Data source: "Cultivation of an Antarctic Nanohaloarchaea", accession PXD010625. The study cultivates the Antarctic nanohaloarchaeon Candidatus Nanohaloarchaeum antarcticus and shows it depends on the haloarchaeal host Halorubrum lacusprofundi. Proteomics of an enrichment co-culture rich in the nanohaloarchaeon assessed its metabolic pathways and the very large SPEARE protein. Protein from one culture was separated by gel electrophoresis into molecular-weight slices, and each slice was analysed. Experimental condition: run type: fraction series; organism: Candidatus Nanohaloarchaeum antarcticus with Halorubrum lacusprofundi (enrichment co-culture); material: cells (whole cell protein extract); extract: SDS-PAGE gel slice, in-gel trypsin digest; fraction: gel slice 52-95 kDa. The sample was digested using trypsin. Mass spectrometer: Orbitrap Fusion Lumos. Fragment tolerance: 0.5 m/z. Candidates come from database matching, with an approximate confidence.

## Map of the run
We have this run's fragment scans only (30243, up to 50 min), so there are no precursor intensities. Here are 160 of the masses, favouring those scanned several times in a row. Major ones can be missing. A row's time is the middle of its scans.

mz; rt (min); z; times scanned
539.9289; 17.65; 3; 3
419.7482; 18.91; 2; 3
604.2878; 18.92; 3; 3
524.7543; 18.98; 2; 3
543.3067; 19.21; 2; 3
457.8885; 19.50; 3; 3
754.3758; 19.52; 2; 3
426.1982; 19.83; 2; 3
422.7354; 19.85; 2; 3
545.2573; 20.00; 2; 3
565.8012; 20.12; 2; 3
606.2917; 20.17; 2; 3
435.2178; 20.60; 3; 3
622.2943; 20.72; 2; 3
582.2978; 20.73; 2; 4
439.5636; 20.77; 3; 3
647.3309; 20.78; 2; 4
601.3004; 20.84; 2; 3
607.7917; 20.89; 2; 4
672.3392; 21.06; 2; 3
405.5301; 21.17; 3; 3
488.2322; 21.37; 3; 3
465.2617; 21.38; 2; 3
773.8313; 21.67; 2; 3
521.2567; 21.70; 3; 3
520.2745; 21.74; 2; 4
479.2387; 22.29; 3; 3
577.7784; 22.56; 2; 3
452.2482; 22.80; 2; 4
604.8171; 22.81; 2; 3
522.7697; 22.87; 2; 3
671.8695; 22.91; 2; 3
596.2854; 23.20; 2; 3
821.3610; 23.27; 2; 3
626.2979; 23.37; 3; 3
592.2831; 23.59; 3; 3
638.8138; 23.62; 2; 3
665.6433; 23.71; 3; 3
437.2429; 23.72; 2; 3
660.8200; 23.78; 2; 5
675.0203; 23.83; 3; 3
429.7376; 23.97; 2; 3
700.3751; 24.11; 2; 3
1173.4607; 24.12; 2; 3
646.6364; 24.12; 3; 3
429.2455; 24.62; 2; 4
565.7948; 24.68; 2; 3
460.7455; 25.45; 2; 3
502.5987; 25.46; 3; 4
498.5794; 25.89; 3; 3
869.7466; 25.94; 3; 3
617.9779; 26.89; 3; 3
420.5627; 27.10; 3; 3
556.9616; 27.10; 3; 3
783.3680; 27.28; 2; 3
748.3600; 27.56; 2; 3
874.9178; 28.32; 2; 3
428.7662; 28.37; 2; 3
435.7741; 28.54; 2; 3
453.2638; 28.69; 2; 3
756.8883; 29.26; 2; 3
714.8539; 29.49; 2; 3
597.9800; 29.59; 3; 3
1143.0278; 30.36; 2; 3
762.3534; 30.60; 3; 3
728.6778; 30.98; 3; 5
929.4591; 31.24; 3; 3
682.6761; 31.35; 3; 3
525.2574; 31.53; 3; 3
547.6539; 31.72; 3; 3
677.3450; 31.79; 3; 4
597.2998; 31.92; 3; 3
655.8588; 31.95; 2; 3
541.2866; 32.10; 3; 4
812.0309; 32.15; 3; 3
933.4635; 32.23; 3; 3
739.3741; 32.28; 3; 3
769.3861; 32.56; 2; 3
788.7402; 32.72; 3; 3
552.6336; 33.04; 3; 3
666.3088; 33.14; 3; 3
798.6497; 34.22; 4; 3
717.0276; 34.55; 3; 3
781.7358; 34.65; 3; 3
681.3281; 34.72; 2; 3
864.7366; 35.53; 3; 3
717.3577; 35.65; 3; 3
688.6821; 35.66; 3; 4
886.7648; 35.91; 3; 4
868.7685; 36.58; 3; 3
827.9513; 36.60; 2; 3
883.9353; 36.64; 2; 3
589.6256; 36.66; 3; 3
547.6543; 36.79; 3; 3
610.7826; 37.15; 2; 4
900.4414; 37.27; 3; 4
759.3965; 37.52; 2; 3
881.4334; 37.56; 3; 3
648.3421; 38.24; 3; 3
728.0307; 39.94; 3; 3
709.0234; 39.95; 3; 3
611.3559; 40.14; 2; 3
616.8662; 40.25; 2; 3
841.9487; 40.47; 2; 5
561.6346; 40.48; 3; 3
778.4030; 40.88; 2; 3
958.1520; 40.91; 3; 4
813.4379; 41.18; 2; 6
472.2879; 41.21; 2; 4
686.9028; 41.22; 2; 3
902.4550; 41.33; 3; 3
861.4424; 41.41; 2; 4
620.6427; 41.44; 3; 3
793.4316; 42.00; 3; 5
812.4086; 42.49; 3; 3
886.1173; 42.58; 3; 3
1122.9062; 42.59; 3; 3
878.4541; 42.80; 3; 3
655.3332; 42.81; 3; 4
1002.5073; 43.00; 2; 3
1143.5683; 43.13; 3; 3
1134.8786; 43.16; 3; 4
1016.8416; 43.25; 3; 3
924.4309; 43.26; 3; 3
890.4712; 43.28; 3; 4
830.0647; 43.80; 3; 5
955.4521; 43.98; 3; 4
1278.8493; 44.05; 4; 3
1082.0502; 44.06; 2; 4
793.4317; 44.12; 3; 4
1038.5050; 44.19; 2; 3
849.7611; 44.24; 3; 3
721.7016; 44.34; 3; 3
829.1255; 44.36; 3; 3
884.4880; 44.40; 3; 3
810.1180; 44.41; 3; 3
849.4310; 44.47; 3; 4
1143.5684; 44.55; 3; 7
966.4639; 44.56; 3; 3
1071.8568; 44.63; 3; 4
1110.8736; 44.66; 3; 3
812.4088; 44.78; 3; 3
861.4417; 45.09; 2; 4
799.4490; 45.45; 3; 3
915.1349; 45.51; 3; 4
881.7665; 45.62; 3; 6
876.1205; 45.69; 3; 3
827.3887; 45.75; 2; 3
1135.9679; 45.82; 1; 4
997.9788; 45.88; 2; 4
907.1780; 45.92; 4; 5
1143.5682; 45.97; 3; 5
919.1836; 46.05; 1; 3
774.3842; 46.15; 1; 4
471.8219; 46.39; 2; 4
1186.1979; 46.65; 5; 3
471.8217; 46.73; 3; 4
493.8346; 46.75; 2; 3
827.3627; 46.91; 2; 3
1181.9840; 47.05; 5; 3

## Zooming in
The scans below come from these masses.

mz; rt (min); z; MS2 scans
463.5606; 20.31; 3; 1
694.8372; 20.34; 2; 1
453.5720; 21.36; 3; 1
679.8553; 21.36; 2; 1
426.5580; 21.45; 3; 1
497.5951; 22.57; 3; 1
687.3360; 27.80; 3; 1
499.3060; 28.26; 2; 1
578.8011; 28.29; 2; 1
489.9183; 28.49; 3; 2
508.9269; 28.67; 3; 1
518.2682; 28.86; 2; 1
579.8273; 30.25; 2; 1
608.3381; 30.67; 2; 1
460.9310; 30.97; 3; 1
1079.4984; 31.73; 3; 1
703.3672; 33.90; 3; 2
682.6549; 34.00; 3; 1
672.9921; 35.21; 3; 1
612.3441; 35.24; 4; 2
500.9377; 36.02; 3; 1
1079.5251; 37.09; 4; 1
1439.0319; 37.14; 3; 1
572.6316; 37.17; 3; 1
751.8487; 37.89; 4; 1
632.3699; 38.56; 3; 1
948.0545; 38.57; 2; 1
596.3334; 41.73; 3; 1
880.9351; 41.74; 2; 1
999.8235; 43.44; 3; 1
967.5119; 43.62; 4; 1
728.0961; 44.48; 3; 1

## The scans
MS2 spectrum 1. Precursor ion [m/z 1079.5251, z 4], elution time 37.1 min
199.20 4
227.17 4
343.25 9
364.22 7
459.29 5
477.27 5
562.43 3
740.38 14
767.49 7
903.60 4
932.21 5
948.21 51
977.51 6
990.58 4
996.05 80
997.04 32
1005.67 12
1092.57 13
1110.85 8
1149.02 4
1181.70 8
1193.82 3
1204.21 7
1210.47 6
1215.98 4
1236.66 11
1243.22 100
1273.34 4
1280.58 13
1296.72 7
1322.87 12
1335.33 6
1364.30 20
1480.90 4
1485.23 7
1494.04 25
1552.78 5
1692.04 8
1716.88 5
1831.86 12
Best match: LLSYLPANNVEDPPRVEPWDDPERTDDELGDIVPDAPR, fairly high
Peak annotations: {"a(2)+": 199.20, "b(2)+": 227.17, "y(3)+": 343.25, "b(4)-H2O+": 459.29, "b(4)+": 477.27, "a(5)+": 562.43, "b(7)-H2O+": 740.38, "y(7)+": 767.49, "y(17)++": 948.21, "y(26)+++": 996.05, "y(18)++": 1005.67, "y(29)+++": 1110.85, "y(11)+": 1181.70, "y(32)+++": 1210.47, "y(33)-H2O+++": 1236.66, "y(34)+++": 1280.58, "y(12)+": 1296.72, "y(26)++": 1494.04, "b(32)++": 1831.86}

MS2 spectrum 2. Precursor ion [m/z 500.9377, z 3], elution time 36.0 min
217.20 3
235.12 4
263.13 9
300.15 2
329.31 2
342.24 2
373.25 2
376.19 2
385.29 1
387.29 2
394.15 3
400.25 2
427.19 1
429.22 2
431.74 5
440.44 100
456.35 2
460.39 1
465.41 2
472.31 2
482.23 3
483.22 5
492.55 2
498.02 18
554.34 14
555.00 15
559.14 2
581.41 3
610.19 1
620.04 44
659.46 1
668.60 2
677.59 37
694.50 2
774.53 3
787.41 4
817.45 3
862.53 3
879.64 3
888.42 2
Best match: FDMLDPAILRPGR, high
Peak annotations: {"a(2)+": 235.12, "b(2)+": 263.13, "y(3)+": 329.31, "b(3)+": 394.15, "y(8)++": 440.44, "y(9)++": 498.02, "y(10)++": 554.34, "y(5)-NH3+": 581.41, "y(11)++": 620.04, "y(12)-H2O++": 668.60, "y(12)++": 677.59, "y(8)-NH3+": 862.53, "y(8)+": 879.64}

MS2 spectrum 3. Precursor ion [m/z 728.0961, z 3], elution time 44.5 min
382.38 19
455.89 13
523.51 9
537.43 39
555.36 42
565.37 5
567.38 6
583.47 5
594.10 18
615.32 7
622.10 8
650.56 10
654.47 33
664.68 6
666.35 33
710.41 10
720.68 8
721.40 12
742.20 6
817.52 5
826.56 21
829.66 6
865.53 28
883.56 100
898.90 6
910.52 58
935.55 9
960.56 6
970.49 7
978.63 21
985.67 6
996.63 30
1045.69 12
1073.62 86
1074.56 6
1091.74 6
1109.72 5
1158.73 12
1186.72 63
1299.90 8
Best match: RPADLLPFYLLGTAVPVIAR, fairly high
Peak annotations: {"b(7)++": 382.38, "b(8)++": 455.89, "b(9)++ or y(5)-H2O+": 537.43, "y(5)+": 555.36, "b(10)++": 594.10, "b(11)++": 650.56, "y(6)+": 654.47, "b(6)+": 666.35, "y(13)++": 710.41, "b(13)-H2O++": 720.68, "y(8)+": 826.56, "y(9)-H2O+": 865.53, "y(9)+": 883.56, "b(8)+": 910.52, "y(10)-H2O+": 978.63, "y(10)+": 996.63, "a(9)+": 1045.69, "b(9)+": 1073.62, "b(9)+ isotope": 1074.56, "y(11)-H2O+": 1091.74, "y(11)+": 1109.72, "a(10)+": 1158.73, "b(10)+": 1186.72, "b(11)+": 1299.90}

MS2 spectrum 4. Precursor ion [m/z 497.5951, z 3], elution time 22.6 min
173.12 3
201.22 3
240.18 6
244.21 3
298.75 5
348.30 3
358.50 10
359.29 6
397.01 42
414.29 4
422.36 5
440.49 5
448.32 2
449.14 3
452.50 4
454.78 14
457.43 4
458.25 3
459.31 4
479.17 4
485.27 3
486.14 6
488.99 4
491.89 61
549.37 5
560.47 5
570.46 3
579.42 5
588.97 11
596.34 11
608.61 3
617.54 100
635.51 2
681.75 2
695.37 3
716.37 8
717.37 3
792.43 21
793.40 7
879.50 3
Best match: EKGGEFGTVTGRPR, fairly high
Peak annotations: {"b(2)-H2O+": 240.18, "y(8)++": 422.36, "y(13)+++": 454.78, "y(4)+": 485.27, "p-H2O+++": 491.89, "y(10)++": 560.47, "y(11)++": 588.97, "y(12)++": 617.54}

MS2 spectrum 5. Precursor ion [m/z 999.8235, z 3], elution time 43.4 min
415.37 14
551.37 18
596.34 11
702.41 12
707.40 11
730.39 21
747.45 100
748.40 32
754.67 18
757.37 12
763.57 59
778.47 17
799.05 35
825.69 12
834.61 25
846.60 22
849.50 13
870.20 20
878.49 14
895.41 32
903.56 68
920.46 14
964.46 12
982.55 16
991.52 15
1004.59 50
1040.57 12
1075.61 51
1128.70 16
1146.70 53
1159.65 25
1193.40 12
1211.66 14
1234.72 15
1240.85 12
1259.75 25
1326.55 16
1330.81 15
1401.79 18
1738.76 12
Best match: WSSC[Carbamidomethyl]NIFSTQDQAAAAIAATGVPVFAWK, high
Peak annotations: {"y(4)+": 551.37, "y(6)-NH3+ or b(6)-H2O+": 730.39, "y(6)+": 747.45, "y(16)-H2O++ or b(13)++": 763.57, "b(14)++": 799.05, "b(15)-H2O++": 825.69, "b(15)++": 834.61, "y(7)+": 846.60, "b(16)++": 870.20, "b(7)-NH3+": 878.49, "b(7)+": 895.41, "y(8)+": 903.56, "b(8)-H2O+": 964.46, "b(8)+": 982.55, "y(9)+": 1004.59, "y(10)+": 1075.61, "y(11)-H2O+": 1128.70, "y(11)+": 1146.70, "b(10)+": 1211.66, "y(12)+": 1259.75, "b(11)+": 1326.55, "y(13)+": 1330.81, "y(14)+": 1401.79, "b(16)+": 1738.76}

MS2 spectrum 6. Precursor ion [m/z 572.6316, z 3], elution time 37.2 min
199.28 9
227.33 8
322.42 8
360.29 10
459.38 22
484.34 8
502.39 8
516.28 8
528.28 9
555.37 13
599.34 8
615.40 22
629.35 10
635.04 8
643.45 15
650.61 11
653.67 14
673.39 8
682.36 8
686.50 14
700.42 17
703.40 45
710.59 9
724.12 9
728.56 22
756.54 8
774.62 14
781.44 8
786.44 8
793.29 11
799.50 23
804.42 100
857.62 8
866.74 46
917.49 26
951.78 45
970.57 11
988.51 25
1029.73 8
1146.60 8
Best match: VTDADLLAITEDVQGR, high
Peak annotations: {"y(3)+": 360.29, "y(4)+": 459.38, "b(5)-H2O+": 484.34, "b(5)+": 502.39, "b(6)+": 615.40, "b(12)++": 629.35, "a(7)+": 700.42, "y(6)+": 703.40, "b(7)+": 728.56, "b(8)-H2O+": 781.44, "y(7)-H2O+": 786.44, "b(8)+": 799.50, "y(7)+": 804.42, "y(8)+": 917.49, "y(9)-H2O+": 970.57, "y(9)+": 988.51}

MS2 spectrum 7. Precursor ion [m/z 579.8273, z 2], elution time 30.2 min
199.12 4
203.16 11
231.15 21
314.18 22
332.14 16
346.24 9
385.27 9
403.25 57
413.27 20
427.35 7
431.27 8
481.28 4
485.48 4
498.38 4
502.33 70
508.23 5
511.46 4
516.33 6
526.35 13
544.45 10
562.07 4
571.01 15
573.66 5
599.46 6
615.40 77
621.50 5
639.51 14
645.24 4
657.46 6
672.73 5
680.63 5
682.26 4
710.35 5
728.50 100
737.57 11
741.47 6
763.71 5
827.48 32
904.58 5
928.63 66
Best match: TETVLLVGGGGR, high
Peak annotations: {"a(2)+": 203.16, "b(2)+": 231.15, "b(3)-H2O+": 314.18, "b(3)+": 332.14, "y(4)+": 346.24, "y(5)-H2O+": 385.27, "y(5)+": 403.25, "b(4)-H2O+": 413.27, "b(4)+": 431.27, "y(6)+": 502.33, "a(5)+": 516.33, "b(5)-H2O+": 526.35, "b(5)+": 544.45, "p-H2O++": 571.01, "y(7)+": 615.40, "b(6)-H2O+": 639.51, "b(6)+": 657.46, "y(8)+": 728.50, "y(9)+": 827.48, "y(10)+": 928.63}

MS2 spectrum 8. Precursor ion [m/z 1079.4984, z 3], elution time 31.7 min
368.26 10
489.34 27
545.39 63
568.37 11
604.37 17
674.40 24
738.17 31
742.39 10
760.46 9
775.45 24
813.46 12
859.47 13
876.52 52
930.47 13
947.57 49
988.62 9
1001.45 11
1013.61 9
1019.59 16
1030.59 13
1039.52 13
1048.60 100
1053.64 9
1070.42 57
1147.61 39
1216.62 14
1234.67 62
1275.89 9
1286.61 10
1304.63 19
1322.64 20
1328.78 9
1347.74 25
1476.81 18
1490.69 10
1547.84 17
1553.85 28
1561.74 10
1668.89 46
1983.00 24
Best match: EYAAGGDGGVAAESSPAAQAELSVTATTEPGESR, high
Peak annotations: {"y(5)+": 545.39, "y(6)+": 674.40, "b(9)-H2O+": 760.46, "y(7)+": 775.45, "b(10)-H2O+ or y(8)-NH3+": 859.47, "y(8)+": 876.52, "b(11)-H2O+ or y(9)-NH3+": 930.47, "y(9)+": 947.57, "y(20)++ or b(12)-H2O+": 1001.45, "b(12)+": 1019.59, "y(10)-H2O+": 1030.59, "y(10)+": 1048.60, "y(11)+": 1147.61, "y(12)-H2O+": 1216.62, "y(12)+": 1234.67, "b(15)-H2O+": 1304.63, "b(15)+": 1322.64, "y(13)+": 1347.74, "y(14)+": 1476.81, "b(17)+": 1490.69, "y(15)+": 1547.84, "b(18)+": 1561.74}

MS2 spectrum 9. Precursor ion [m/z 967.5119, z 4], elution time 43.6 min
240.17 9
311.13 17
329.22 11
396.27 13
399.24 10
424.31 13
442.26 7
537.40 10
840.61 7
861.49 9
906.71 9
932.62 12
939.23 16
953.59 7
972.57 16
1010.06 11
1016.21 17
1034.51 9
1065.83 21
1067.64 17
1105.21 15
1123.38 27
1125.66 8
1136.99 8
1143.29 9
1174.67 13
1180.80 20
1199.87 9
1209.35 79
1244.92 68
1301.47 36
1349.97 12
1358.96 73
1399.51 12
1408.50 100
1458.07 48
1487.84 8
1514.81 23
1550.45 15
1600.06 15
Best match: EQAILLTALVVDLAGDDVSTARKPTDEIASALEQEGK, high
Peak annotations: {"b(2)-H2O+": 240.17, "b(3)-H2O+": 311.13, "b(3)+": 329.22, "b(4)-H2O+": 424.31, "b(4)+": 442.26, "b(5)-H2O+": 537.40, "b(8)+": 840.61, "y(8)+": 861.49, "y(9)+": 932.62, "y(27)+++": 939.23, "b(9)+": 953.59, "y(18)++ or y(28)+++": 972.57, "y(29)+++": 1010.06, "y(19)++": 1016.21, "y(20)++": 1065.83, "y(31)+++": 1067.64, "y(32)+++": 1105.21, "y(21)++": 1123.38, "y(11)+": 1174.67, "y(22)++": 1180.80, "y(23)++": 1209.35, "y(24)++": 1244.92, "y(25)++": 1301.47, "y(26)-H2O++": 1349.97, "y(26)++": 1358.96, "y(27)-H2O++": 1399.51, "y(27)++": 1408.50, "y(28)++": 1458.07, "y(14)+": 1487.84}

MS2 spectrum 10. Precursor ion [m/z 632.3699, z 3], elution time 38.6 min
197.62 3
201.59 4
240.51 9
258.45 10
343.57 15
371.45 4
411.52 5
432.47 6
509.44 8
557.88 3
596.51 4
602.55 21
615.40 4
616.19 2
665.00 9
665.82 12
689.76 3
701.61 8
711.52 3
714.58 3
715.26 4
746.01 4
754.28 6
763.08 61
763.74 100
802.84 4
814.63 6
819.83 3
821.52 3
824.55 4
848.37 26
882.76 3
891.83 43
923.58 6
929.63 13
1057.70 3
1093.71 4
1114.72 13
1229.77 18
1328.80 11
Best match: ISGLPVVDGKDLVGIVTGR, high
Peak annotations: {"b(3)+": 258.45, "b(4)+": 371.45, "y(4)+": 432.47, "y(15)+++": 509.44, "y(11)++": 557.88, "y(6)+": 602.55, "y(12)++": 615.40, "y(13)++": 665.00, "y(7)+": 701.61, "y(14)++": 714.58, "y(15)-H2O++": 754.28, "y(15)++": 763.08, "y(8)+": 814.63, "y(16)++": 819.83, "y(17)++": 848.37, "y(18)-H2O++": 882.76, "y(18)++": 891.83, "y(9)+": 929.63, "y(10)+": 1057.70, "y(11)+": 1114.72, "y(12)+": 1229.77, "y(13)+": 1328.80}

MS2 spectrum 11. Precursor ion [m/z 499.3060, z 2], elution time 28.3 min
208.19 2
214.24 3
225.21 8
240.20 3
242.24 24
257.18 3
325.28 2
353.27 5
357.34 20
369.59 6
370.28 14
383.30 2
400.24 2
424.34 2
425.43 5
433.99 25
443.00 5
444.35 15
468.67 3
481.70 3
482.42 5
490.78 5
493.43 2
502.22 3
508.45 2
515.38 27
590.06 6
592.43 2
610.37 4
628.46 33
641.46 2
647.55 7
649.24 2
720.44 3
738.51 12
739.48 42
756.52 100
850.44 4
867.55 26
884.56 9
Best match: LQQIASPLK, high
Peak annotations: {"a(2)+": 214.24, "b(2)-NH3+": 225.21, "b(2)+": 242.24, "b(3)-NH3+": 353.27, "y(3)+": 357.34, "b(3)+": 370.28, "y(8)-H2O++": 433.99, "y(8)++": 443.00, "y(4)+": 444.35, "y(5)+": 515.38, "y(6)-H2O+": 610.37, "y(6)+": 628.46, "b(6)+": 641.46, "b(7)-H2O+": 720.44, "b(7)+": 738.51, "y(7)-NH3+": 739.48, "y(7)+": 756.52, "y(8)-NH3+": 867.55, "y(8)+": 884.56}

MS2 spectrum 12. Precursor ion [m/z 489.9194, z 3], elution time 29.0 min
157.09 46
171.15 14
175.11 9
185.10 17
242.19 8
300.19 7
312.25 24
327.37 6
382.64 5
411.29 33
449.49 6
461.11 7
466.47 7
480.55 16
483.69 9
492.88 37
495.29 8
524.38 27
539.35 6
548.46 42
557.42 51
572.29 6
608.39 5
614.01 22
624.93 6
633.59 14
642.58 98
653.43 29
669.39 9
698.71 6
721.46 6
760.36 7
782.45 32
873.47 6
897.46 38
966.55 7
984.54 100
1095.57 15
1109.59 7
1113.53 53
Best match: ALGLESDEEIVHR, high
Peak annotations: {"a(2)+ or y(1)-H2O+": 157.09, "y(1)+": 175.11, "b(2)+": 185.10, "b(3)+": 242.19, "y(7)+++": 300.19, "y(2)+": 312.25, "y(6)-H2O++": 382.64, "y(3)+": 411.29, "y(7)++": 449.49, "y(8)++": 492.88, "y(4)+": 524.38, "y(9)-H2O++": 548.46, "y(9)++": 557.42, "y(10)++": 614.01, "y(11)-H2O++": 633.59, "y(11)++": 642.58, "y(5)+": 653.43, "y(6)+": 782.45, "y(7)+": 897.46, "y(8)-H2O+": 966.55, "y(8)+": 984.54, "y(9)-H2O+": 1095.57, "y(9)+": 1113.53}

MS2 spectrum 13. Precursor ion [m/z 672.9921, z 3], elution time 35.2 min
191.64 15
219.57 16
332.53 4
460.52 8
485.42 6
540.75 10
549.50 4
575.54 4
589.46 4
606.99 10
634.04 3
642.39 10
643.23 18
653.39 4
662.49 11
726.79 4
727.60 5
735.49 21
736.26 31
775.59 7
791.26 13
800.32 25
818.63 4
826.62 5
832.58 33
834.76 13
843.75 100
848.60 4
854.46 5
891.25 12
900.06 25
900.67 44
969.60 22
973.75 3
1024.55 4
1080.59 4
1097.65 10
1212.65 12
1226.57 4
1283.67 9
Best match: AFLSEWADQHGLSDATLR, fairly high
Peak annotations: {"y(4)+": 460.52, "y(9)++": 485.42, "y(10)-H2O++ or y(10)-NH3++": 540.75, "y(10)++": 549.50, "y(5)+": 575.54, "y(11)++": 606.99, "y(12)++": 642.39, "y(6)+": 662.49, "y(13)++": 735.49, "y(7)+": 775.59, "y(14)++": 800.32, "y(8)+": 832.58, "y(15)++": 843.75, "y(16)-H2O++": 891.25, "y(16)++": 900.06, "y(9)+": 969.60, "y(17)++": 973.75, "y(10)-NH3+": 1080.59, "y(10)+": 1097.65, "y(11)+": 1212.65, "y(12)+": 1283.67}

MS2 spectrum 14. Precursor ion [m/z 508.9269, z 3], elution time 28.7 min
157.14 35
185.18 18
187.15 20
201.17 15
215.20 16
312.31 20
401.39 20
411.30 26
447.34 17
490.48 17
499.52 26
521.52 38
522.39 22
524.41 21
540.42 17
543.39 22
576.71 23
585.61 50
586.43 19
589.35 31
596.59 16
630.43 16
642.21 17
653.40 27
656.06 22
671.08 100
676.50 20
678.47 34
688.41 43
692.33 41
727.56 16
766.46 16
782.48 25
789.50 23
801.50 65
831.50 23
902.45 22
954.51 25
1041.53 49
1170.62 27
Relative to scan 12, this peptide measures about 57.02 Da heavier. Recurring here: scan 12's b(2)+, y(2)+, y(3)+, y(4)+, y(5)+ and y(6)+. Shifted by that mass, divided by the ion's charge: scan 12's y(7)+ to 954.51, y(8)+ to 1041.53, y(8)++ to 521.52, y(9)+ to 1170.62, y(9)++ to 585.61.
Best match: ALGLESD[Carbamidomethyl]EEIVHR, medium; alternatively ALGLESDE[Carbamidomethyl]EIVHR, very low
Localization is not certain.
Peak annotations, taking the likeliest candidate: {"a(2)+ or y(1)-H2O+": 157.14, "b(2)+": 185.18, "y(2)+": 312.31, "y(3)+": 411.30, "y(8)++": 521.52, "y(4)+": 524.41, "y(9)++": 585.61, "y(10)++": 642.21, "y(5)+": 653.40, "y(11)++": 671.08, "y(12)++": 727.56, "y(6)+": 782.48, "y(7)+": 954.51, "y(8)+": 1041.53, "y(9)+": 1170.62}

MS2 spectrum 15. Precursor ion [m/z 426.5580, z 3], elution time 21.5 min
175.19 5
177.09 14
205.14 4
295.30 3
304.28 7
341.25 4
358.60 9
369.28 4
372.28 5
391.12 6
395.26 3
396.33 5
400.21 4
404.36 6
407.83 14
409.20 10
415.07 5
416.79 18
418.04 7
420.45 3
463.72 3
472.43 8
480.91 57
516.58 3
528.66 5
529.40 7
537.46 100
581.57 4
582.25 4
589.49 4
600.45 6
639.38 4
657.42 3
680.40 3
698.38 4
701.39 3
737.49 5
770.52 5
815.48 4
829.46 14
Best match: GFLKNEREER, high
Peak annotations: {"y(1)+": 175.19, "a(2)+": 177.09, "b(2)+": 205.14, "y(2)+": 304.28, "y(8)+++": 358.60, "y(9)+++ or y(6)-H2O++": 407.83, "y(6)++": 416.79, "y(7)++": 480.91, "y(8)++": 537.46, "y(4)+": 589.49}

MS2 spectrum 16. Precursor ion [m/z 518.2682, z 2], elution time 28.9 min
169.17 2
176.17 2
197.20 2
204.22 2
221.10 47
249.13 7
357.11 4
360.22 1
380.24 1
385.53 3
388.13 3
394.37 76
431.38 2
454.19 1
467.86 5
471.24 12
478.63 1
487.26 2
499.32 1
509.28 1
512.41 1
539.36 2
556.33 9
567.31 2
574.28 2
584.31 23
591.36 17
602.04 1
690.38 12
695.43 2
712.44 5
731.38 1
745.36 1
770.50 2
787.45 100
Best match: TFPVC[Carbamidomethyl]NIKG, high
Peak annotations: {"y(2)+": 204.22, "a(2)+": 221.10, "b(2)+": 249.13, "y(7)++": 394.37, "y(8)++": 467.86, "y(5)+": 591.36, "y(6)+": 690.38, "y(7)+": 787.45}

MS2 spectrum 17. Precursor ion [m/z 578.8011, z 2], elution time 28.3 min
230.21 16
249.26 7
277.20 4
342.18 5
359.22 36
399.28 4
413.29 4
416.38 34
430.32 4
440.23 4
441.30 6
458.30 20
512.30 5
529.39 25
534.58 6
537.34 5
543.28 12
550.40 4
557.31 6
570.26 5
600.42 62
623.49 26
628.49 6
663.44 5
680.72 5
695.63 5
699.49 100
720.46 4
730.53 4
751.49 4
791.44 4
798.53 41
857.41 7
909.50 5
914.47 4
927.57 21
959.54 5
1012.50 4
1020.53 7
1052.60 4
Best match: NDEVVALPSGR, high
Peak annotations: {"b(2)+": 230.21, "b(3)-NH3+": 342.18, "b(3)+": 359.22, "y(4)-NH3+": 399.28, "y(4)+": 416.38, "a(4)+": 430.32, "b(4)-H2O+": 440.23, "b(4)-NH3+": 441.30, "b(4)+": 458.30, "y(5)-NH3+": 512.30, "y(5)+": 529.39, "b(5)+": 557.31, "y(6)+": 600.42, "b(6)+": 628.49, "y(7)+": 699.49, "y(8)+": 798.53, "y(9)-H2O+": 909.50, "y(9)+": 927.57}

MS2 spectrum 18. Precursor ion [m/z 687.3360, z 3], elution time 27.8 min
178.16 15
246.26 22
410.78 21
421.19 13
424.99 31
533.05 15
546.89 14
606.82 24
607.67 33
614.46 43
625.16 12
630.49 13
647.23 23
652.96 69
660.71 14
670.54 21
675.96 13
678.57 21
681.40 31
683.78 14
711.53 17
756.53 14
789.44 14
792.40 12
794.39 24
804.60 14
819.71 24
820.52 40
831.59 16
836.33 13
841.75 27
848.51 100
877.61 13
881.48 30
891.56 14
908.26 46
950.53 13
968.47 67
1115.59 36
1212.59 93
Best match: GRLDTAPHPFSSGTQFDAR, fairly high
Peak annotations: {"y(2)+": 246.26, "b(8)++": 424.99, "b(10)++": 546.89, "y(11)++": 606.82, "b(6)+": 614.46, "p-H2O+++": 681.40, "b(7)+": 711.53, "y(7)+": 794.39, "a(8)+": 820.52, "b(8)+": 848.51, "y(8)+": 881.48, "b(17)++": 908.26, "y(9)-H2O+": 950.53, "y(9)+": 968.47, "y(10)+": 1115.59, "y(11)+": 1212.59}

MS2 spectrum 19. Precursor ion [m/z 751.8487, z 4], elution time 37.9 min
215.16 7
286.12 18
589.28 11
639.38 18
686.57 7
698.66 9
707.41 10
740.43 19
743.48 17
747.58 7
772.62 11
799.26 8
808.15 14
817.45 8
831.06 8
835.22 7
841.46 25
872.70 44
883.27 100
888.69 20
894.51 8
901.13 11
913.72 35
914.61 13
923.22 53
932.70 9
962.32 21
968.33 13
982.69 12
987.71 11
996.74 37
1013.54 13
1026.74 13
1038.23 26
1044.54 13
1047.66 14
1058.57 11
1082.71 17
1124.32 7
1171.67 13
Best match: IGERDAWTDERDVAETFTATTFDAMR, fairly high
Peak annotations: {"b(5)++": 286.12, "y(5)+": 639.38, "b(18)+++": 698.66, "y(6)+": 740.43, "p-H2O++++": 747.58, "b(13)++": 772.62, "b(14)++": 808.15, "y(7)+": 841.46, "b(15)++": 872.70, "y(8)-H2O+": 894.51, "b(16)++": 923.22, "b(17)-H2O++": 987.71, "b(17)++": 996.74, "y(9)+": 1013.54, "b(18)-H2O++": 1038.23, "b(9)+": 1044.54, "b(19)++": 1082.71, "b(20)-H2O++": 1124.32}

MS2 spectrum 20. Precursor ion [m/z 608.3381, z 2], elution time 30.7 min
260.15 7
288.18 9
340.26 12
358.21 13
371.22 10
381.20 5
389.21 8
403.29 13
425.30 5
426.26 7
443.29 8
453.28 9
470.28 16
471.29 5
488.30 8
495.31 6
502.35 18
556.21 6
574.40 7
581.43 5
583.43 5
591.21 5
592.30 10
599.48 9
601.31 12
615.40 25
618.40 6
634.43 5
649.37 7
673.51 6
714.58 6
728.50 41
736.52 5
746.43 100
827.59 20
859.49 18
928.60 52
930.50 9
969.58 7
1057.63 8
Compared with scan 7, the neutral mass is about 57.02 Da heavier. Recurring here: that scan's y(5)+, y(6)+, y(7)+, y(8)+, y(9)+ and y(10)+. Moved by the same mass: scan 7's b(2)+ to 288.18, b(3)+ to 389.21, b(4)+ to 488.30, b(5)+ to 601.31, b(6)+ to 714.58.
Best match: [Carbamidomethyl]-TETVLLVGGGGR, low; alternatively TE[Carbamidomethyl]TVLLVGGGGR, very low
Localization is not certain.
Peak annotations, taking the likeliest candidate: {"a(2)+": 260.15, "b(2)+": 288.18, "b(3)-H2O+": 371.22, "b(3)+": 389.21, "y(5)+": 403.29, "b(4)-H2O+": 470.28, "b(4)+": 488.30, "y(6)+": 502.35, "b(5)-H2O+": 583.43, "p-H2O++": 599.48, "b(5)+": 601.31, "y(7)+": 615.40, "b(6)+": 714.58, "y(8)+": 728.50, "y(9)+": 827.59, "y(10)+": 928.60, "y(11)+": 1057.63}

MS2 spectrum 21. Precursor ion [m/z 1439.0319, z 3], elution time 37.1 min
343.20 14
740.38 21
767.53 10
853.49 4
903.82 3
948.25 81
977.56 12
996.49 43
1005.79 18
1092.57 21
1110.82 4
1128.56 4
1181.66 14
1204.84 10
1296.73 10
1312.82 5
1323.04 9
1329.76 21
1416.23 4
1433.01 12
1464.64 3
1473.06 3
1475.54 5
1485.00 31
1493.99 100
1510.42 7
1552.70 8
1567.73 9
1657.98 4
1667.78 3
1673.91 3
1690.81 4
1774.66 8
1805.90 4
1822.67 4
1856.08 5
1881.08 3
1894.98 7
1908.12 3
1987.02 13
The same neutral mass as scan 1, at another charge and at about the same time. Recurring here: scan 1's y(7)+, y(11)+, y(12)+, y(17)++, y(18)++, y(26)++, y(26)+++ and y(29)+++.
Best match: LLSYLPANNVEDPPRVEPWDDPERTDDELGDIVPDAPR, low
Peak annotations: {"y(3)+": 343.20, "b(7)-H2O+": 740.38, "y(7)+": 767.53, "y(17)++": 948.25, "y(26)+++": 996.49, "y(18)++": 1005.79, "y(29)+++": 1110.82, "y(11)+": 1181.66, "y(21)++": 1204.84, "y(12)+": 1296.73, "b(12)-NH3+": 1312.82, "b(12)+": 1329.76, "p-H2O+++": 1433.01, "y(26)-H2O++": 1485.00, "y(26)++": 1493.99, "b(26)++": 1510.42, "b(27)++": 1567.73, "y(32)-H2O++": 1805.90, "b(32)-H2O++": 1822.67, "b(33)++": 1881.08, "y(17)+": 1894.98, "b(17)+": 1908.12, "b(35)++ or b(18)-H2O+": 1987.02}

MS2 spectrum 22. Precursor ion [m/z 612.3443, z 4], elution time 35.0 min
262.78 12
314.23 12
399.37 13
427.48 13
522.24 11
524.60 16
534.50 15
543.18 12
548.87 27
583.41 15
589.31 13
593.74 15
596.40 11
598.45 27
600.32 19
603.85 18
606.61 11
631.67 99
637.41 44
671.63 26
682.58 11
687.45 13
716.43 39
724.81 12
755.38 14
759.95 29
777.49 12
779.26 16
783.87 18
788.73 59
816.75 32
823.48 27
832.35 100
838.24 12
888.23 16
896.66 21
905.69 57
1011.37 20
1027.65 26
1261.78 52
Best match: GQKLPIFSGSGLPHNELALQIAR, high
Peak annotations: {"b(5)++": 262.78, "b(3)+": 314.23, "a(4)+": 399.37, "b(4)+ or b(8)-H2O++": 427.48, "b(5)+": 524.60, "b(12)++": 593.74, "y(5)+": 600.32, "y(11)++": 631.67, "b(6)+": 637.41, "y(6)+": 671.63, "y(13)++": 716.43, "y(14)++": 759.95, "y(15)++": 788.73, "y(16)++ or b(16)++": 832.35, "y(8)-NH3+ or y(17)-H2O++": 896.66, "y(17)++": 905.69, "y(9)+": 1027.65, "y(11)+": 1261.78}

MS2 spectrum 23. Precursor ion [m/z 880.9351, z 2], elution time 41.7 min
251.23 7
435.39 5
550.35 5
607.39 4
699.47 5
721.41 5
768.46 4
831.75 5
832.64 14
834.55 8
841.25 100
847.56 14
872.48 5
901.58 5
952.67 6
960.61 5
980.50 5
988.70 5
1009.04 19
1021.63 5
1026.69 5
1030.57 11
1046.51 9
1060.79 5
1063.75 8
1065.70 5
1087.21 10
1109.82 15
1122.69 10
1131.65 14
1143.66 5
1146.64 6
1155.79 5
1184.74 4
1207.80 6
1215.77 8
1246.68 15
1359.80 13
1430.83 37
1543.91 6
Best match: unknown

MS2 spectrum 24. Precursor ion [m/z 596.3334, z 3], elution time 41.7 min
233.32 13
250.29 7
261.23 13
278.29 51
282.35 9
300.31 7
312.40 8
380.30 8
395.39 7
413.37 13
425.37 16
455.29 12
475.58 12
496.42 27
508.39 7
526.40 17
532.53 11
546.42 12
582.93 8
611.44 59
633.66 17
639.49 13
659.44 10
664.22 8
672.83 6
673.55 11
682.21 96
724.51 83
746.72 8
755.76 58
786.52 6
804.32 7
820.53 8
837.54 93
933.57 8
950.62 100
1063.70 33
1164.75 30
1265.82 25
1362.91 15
Best match: YNFPTTILLLDALHR, high
Peak annotations: {"a(2)+": 250.29, "b(2)-NH3+": 261.23, "b(2)+": 278.29, "y(2)+ or b(5)++": 312.40, "y(3)+": 425.37, "y(12)+++": 455.29, "y(4)+": 496.42, "b(9)++ or y(9)++": 532.53, "y(10)++": 582.93, "y(5)+": 611.44, "y(11)++": 633.66, "y(12)++ or b(12)++": 682.21, "y(6)+": 724.51, "y(13)-H2O++": 746.72, "y(13)++": 755.76, "y(14)-NH3++": 804.32, "b(7)+ or y(7)+": 837.54, "b(8)-NH3+ or y(8)-NH3+": 933.57, "b(8)+ or y(8)+": 950.62, "b(9)+ or y(9)+": 1063.70, "y(10)+": 1164.75, "y(11)+": 1265.82, "y(12)+ or b(12)+": 1362.91}

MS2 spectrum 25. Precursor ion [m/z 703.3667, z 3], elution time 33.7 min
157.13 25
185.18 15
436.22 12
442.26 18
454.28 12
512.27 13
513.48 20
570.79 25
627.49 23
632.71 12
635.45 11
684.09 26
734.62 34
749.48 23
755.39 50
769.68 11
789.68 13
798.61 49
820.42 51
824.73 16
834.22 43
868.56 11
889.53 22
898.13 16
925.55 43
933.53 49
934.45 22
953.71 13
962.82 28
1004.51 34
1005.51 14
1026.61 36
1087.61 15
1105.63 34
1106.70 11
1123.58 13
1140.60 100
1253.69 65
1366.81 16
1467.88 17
Best match: AIEQAGATLINTGIGWHEAR, high
Peak annotations: {"a(2)+ or y(1)-H2O+": 157.13, "b(2)+": 185.18, "b(4)+": 442.26, "y(4)+": 512.27, "b(5)+": 513.48, "y(10)++": 570.79, "y(11)++": 627.49, "y(12)++": 684.09, "y(13)++": 734.62, "y(6)+": 755.39, "y(15)-H2O++": 789.68, "y(15)++": 798.61, "y(16)++": 834.22, "y(7)+": 868.56, "y(17)++": 898.13, "y(8)+": 925.55, "y(18)-H2O++": 953.71, "y(18)++": 962.82, "y(9)+": 1026.61, "y(10)-NH3+": 1123.58, "y(10)+": 1140.60, "y(11)+": 1253.69, "y(12)+": 1366.81, "y(13)+": 1467.88}

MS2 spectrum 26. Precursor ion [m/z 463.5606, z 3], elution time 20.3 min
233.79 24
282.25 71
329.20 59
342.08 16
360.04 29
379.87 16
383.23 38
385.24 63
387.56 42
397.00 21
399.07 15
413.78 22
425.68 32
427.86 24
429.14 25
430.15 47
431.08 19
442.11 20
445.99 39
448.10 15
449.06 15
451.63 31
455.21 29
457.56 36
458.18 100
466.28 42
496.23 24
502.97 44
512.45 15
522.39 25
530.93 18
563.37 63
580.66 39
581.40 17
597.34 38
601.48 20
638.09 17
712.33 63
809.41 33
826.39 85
Best match: RIDPDDNPHGPR, high
Peak annotations: {"y(4)++": 233.79, "y(5)++": 282.25, "y(3)+": 329.20, "b(3)+": 385.24, "y(7)++": 397.00, "b(7)++": 413.78, "p-H2O+++": 457.56, "y(4)+": 466.28, "y(9)++": 502.97, "b(9)++": 530.93, "y(5)+": 563.37, "b(5)+": 597.34, "b(6)+": 712.33, "b(7)+": 826.39}

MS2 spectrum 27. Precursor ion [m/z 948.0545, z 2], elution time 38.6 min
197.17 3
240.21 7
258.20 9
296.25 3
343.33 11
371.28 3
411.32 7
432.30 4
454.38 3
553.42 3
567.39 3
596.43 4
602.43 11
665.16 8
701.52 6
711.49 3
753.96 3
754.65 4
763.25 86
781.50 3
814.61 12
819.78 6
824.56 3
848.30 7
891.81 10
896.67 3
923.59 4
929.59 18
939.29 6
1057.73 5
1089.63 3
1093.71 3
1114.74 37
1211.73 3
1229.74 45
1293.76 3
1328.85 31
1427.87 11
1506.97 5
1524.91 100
The same neutral mass as scan 10, in a different charge state and at about the same time. The peaks in common include scan 10's y(11)+, y(12)+, y(13)+, y(13)++, y(15)++, y(16)++, y(17)++ and y(18)++.
Best match: ISGLPVVDGKDLVGIVTGR, high
Peak annotations: {"b(3)-H2O+": 240.21, "b(3)+": 258.20, "a(4)+": 343.33, "b(4)+": 371.28, "y(4)+": 432.30, "b(6)+": 567.39, "y(6)+": 602.43, "y(13)++": 665.16, "y(7)+": 701.52, "y(15)-H2O++": 753.96, "y(15)++": 763.25, "b(8)+": 781.50, "y(8)+": 814.61, "y(16)++": 819.78, "y(17)++": 848.30, "y(18)++": 891.81, "y(9)+": 929.59, "p-H2O++": 939.29, "y(10)+": 1057.73, "y(11)+": 1114.74, "y(12)-H2O+": 1211.73, "y(12)+": 1229.74, "b(13)+": 1293.76, "y(13)+": 1328.85, "y(14)+": 1427.87, "y(15)-H2O+": 1506.97, "y(15)+": 1524.91}

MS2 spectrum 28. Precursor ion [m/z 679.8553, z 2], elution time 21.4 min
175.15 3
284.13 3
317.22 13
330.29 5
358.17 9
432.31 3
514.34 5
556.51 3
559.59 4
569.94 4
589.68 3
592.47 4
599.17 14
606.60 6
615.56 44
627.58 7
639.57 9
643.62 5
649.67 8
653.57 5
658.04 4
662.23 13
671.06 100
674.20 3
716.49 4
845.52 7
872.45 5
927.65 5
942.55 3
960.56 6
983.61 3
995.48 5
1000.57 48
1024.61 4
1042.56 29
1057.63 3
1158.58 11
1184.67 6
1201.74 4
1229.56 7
Best match: ELRDEVGKDAAR, high
Peak annotations: {"y(1)+": 175.15, "y(3)+": 317.22, "y(4)+": 432.31, "b(4)+": 514.34, "y(11)++": 615.56, "p-H2O++": 671.06, "y(7)+": 716.49, "y(8)+": 845.52, "b(8)+": 927.65, "y(9)-H2O+": 942.55, "y(9)+": 960.56, "b(9)-H2O+": 1024.61, "b(9)+": 1042.56, "b(11)+": 1184.67}

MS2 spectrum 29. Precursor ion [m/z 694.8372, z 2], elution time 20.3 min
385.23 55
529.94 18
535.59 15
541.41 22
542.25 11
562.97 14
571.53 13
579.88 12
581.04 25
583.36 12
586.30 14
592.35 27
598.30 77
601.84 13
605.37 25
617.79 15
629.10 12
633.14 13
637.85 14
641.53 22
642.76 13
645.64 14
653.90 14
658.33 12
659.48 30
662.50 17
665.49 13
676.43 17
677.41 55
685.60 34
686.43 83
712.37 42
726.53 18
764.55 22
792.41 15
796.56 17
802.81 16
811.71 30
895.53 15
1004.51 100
Best match: RIDPDDNPHGPR, fairly high
Peak annotations: {"b(3)+": 385.23, "y(6)+": 677.41, "p-H2O++": 685.60, "b(6)+": 712.37, "y(7)+": 792.41, "y(9)+": 1004.51}

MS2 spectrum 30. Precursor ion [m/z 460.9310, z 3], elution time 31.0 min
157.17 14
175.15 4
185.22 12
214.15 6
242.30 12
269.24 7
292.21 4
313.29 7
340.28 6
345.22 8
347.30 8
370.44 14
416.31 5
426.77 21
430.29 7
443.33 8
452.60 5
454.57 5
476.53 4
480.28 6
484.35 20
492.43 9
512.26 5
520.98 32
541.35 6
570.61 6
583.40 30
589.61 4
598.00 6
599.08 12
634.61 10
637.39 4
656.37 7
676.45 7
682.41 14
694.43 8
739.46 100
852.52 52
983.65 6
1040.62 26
Best match: LAGVGMLGVVHATR, high
Peak annotations: {"a(2)+ or y(1)-H2O+": 157.17, "y(1)+": 175.15, "b(2)+": 185.22, "a(3)+": 214.15, "b(3)+": 242.30, "y(5)++": 292.21, "y(3)+": 347.30, "y(7)++": 370.44, "y(8)++": 426.77, "y(4)+": 484.35, "y(9)++": 492.43, "y(10)++": 520.98, "y(11)++": 570.61, "y(5)+": 583.40, "y(12)++": 599.08, "y(13)++": 634.61, "y(6)+": 682.41, "y(7)+": 739.46, "y(8)+": 852.52, "y(9)+": 983.65, "y(10)+": 1040.62}

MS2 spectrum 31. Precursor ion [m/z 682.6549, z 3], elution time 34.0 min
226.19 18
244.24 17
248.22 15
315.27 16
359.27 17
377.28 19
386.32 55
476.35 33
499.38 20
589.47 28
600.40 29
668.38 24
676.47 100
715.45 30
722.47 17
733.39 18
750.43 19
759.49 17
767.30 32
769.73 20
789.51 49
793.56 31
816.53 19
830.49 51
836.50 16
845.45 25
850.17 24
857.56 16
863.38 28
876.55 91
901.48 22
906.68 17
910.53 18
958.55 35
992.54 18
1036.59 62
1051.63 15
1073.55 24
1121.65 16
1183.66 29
Best match: GSVAC[Carbamidomethyl]TGTEFC[Carbamidomethyl]SLSIVETK, high
Peak annotations: {"b(3)-H2O+": 226.19, "b(3)+": 244.24, "y(2)+": 248.22, "b(4)+": 315.27, "y(3)-H2O+": 359.27, "y(3)+": 377.28, "y(4)+": 476.35, "y(5)+": 589.47, "y(6)+": 676.47, "y(7)+": 789.51, "y(15)-H2O++": 857.56, "b(9)+": 863.38, "y(8)+": 876.55, "y(9)+": 1036.59, "y(10)+": 1183.66}

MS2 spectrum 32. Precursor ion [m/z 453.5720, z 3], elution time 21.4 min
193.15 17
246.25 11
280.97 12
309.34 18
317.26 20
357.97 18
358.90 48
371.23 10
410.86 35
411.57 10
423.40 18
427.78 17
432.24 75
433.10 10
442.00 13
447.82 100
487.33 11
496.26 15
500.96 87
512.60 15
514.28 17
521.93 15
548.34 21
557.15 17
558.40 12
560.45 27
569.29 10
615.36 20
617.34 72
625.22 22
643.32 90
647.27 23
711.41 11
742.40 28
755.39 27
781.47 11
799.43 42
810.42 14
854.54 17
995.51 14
Same neutral mass as scan 28, in a different charge state and at about the same time. Shared peaks include scan 28's b(4)+, y(3)+ and y(4)+.
Best match: ELRDEVGKDAAR, high
Peak annotations: {"y(2)+": 246.25, "y(5)++": 280.97, "y(6)++": 309.34, "y(3)+": 317.26, "y(7)++": 358.90, "a(3)+": 371.23, "y(11)+++": 410.86, "y(8)++": 423.40, "y(4)+": 432.24, "y(4)+ isotope": 433.10, "p-H2O+++": 447.82, "b(4)-H2O+": 496.26, "b(4)+": 514.28, "b(9)++": 521.93, "b(10)-H2O++": 548.34, "y(5)+": 560.45, "y(11)++ or a(5)+": 615.36, "y(6)+": 617.34, "b(5)+": 643.32, "b(6)+": 742.40, "b(7)+": 799.43}

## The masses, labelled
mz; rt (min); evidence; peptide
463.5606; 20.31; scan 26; RIDPDDNPHGPR
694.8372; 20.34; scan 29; RIDPDDNPHGPR
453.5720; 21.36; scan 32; ELRDEVGKDAAR
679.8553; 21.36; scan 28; ELRDEVGKDAAR
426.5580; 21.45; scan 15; GFLKNEREER
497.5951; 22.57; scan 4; EKGGEFGTVTGRPR
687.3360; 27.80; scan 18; GRLDTAPHPFSSGTQFDAR
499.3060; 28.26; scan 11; LQQIASPLK
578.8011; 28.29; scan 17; NDEVVALPSGR
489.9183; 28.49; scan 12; ALGLESDEEIVHR
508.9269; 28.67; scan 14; ALGLESD[Carbamidomethyl]EEIVHR (site uncertain)
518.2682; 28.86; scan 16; TFPVC[Carbamidomethyl]NIKG
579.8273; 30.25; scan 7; TETVLLVGGGGR
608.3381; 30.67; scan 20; [Carbamidomethyl]-TETVLLVGGGGR (site uncertain)
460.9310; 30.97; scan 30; LAGVGMLGVVHATR
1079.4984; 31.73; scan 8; EYAAGGDGGVAAESSPAAQAELSVTATTEPGESR
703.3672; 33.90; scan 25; AIEQAGATLINTGIGWHEAR
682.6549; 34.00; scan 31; GSVAC[Carbamidomethyl]TGTEFC[Carbamidomethyl]SLSIVETK
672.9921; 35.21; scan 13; AFLSEWADQHGLSDATLR
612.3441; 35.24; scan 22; GQKLPIFSGSGLPHNELALQIAR
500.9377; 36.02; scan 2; FDMLDPAILRPGR
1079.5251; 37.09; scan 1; LLSYLPANNVEDPPRVEPWDDPERTDDELGDIVPDAPR
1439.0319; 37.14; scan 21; LLSYLPANNVEDPPRVEPWDDPERTDDELGDIVPDAPR (uncertain)
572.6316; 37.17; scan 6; VTDADLLAITEDVQGR
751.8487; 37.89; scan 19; IGERDAWTDERDVAETFTATTFDAMR
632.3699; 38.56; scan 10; ISGLPVVDGKDLVGIVTGR
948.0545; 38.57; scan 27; ISGLPVVDGKDLVGIVTGR
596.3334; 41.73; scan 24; YNFPTTILLLDALHR
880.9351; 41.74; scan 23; unassigned
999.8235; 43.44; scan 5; WSSC[Carbamidomethyl]NIFSTQDQAAAAIAATGVPVFAWK
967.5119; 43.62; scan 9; EQAILLTALVVDLAGDDVSTARKPTDEIASALEQEGK
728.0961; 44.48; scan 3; RPADLLPFYLLGTAVPVIAR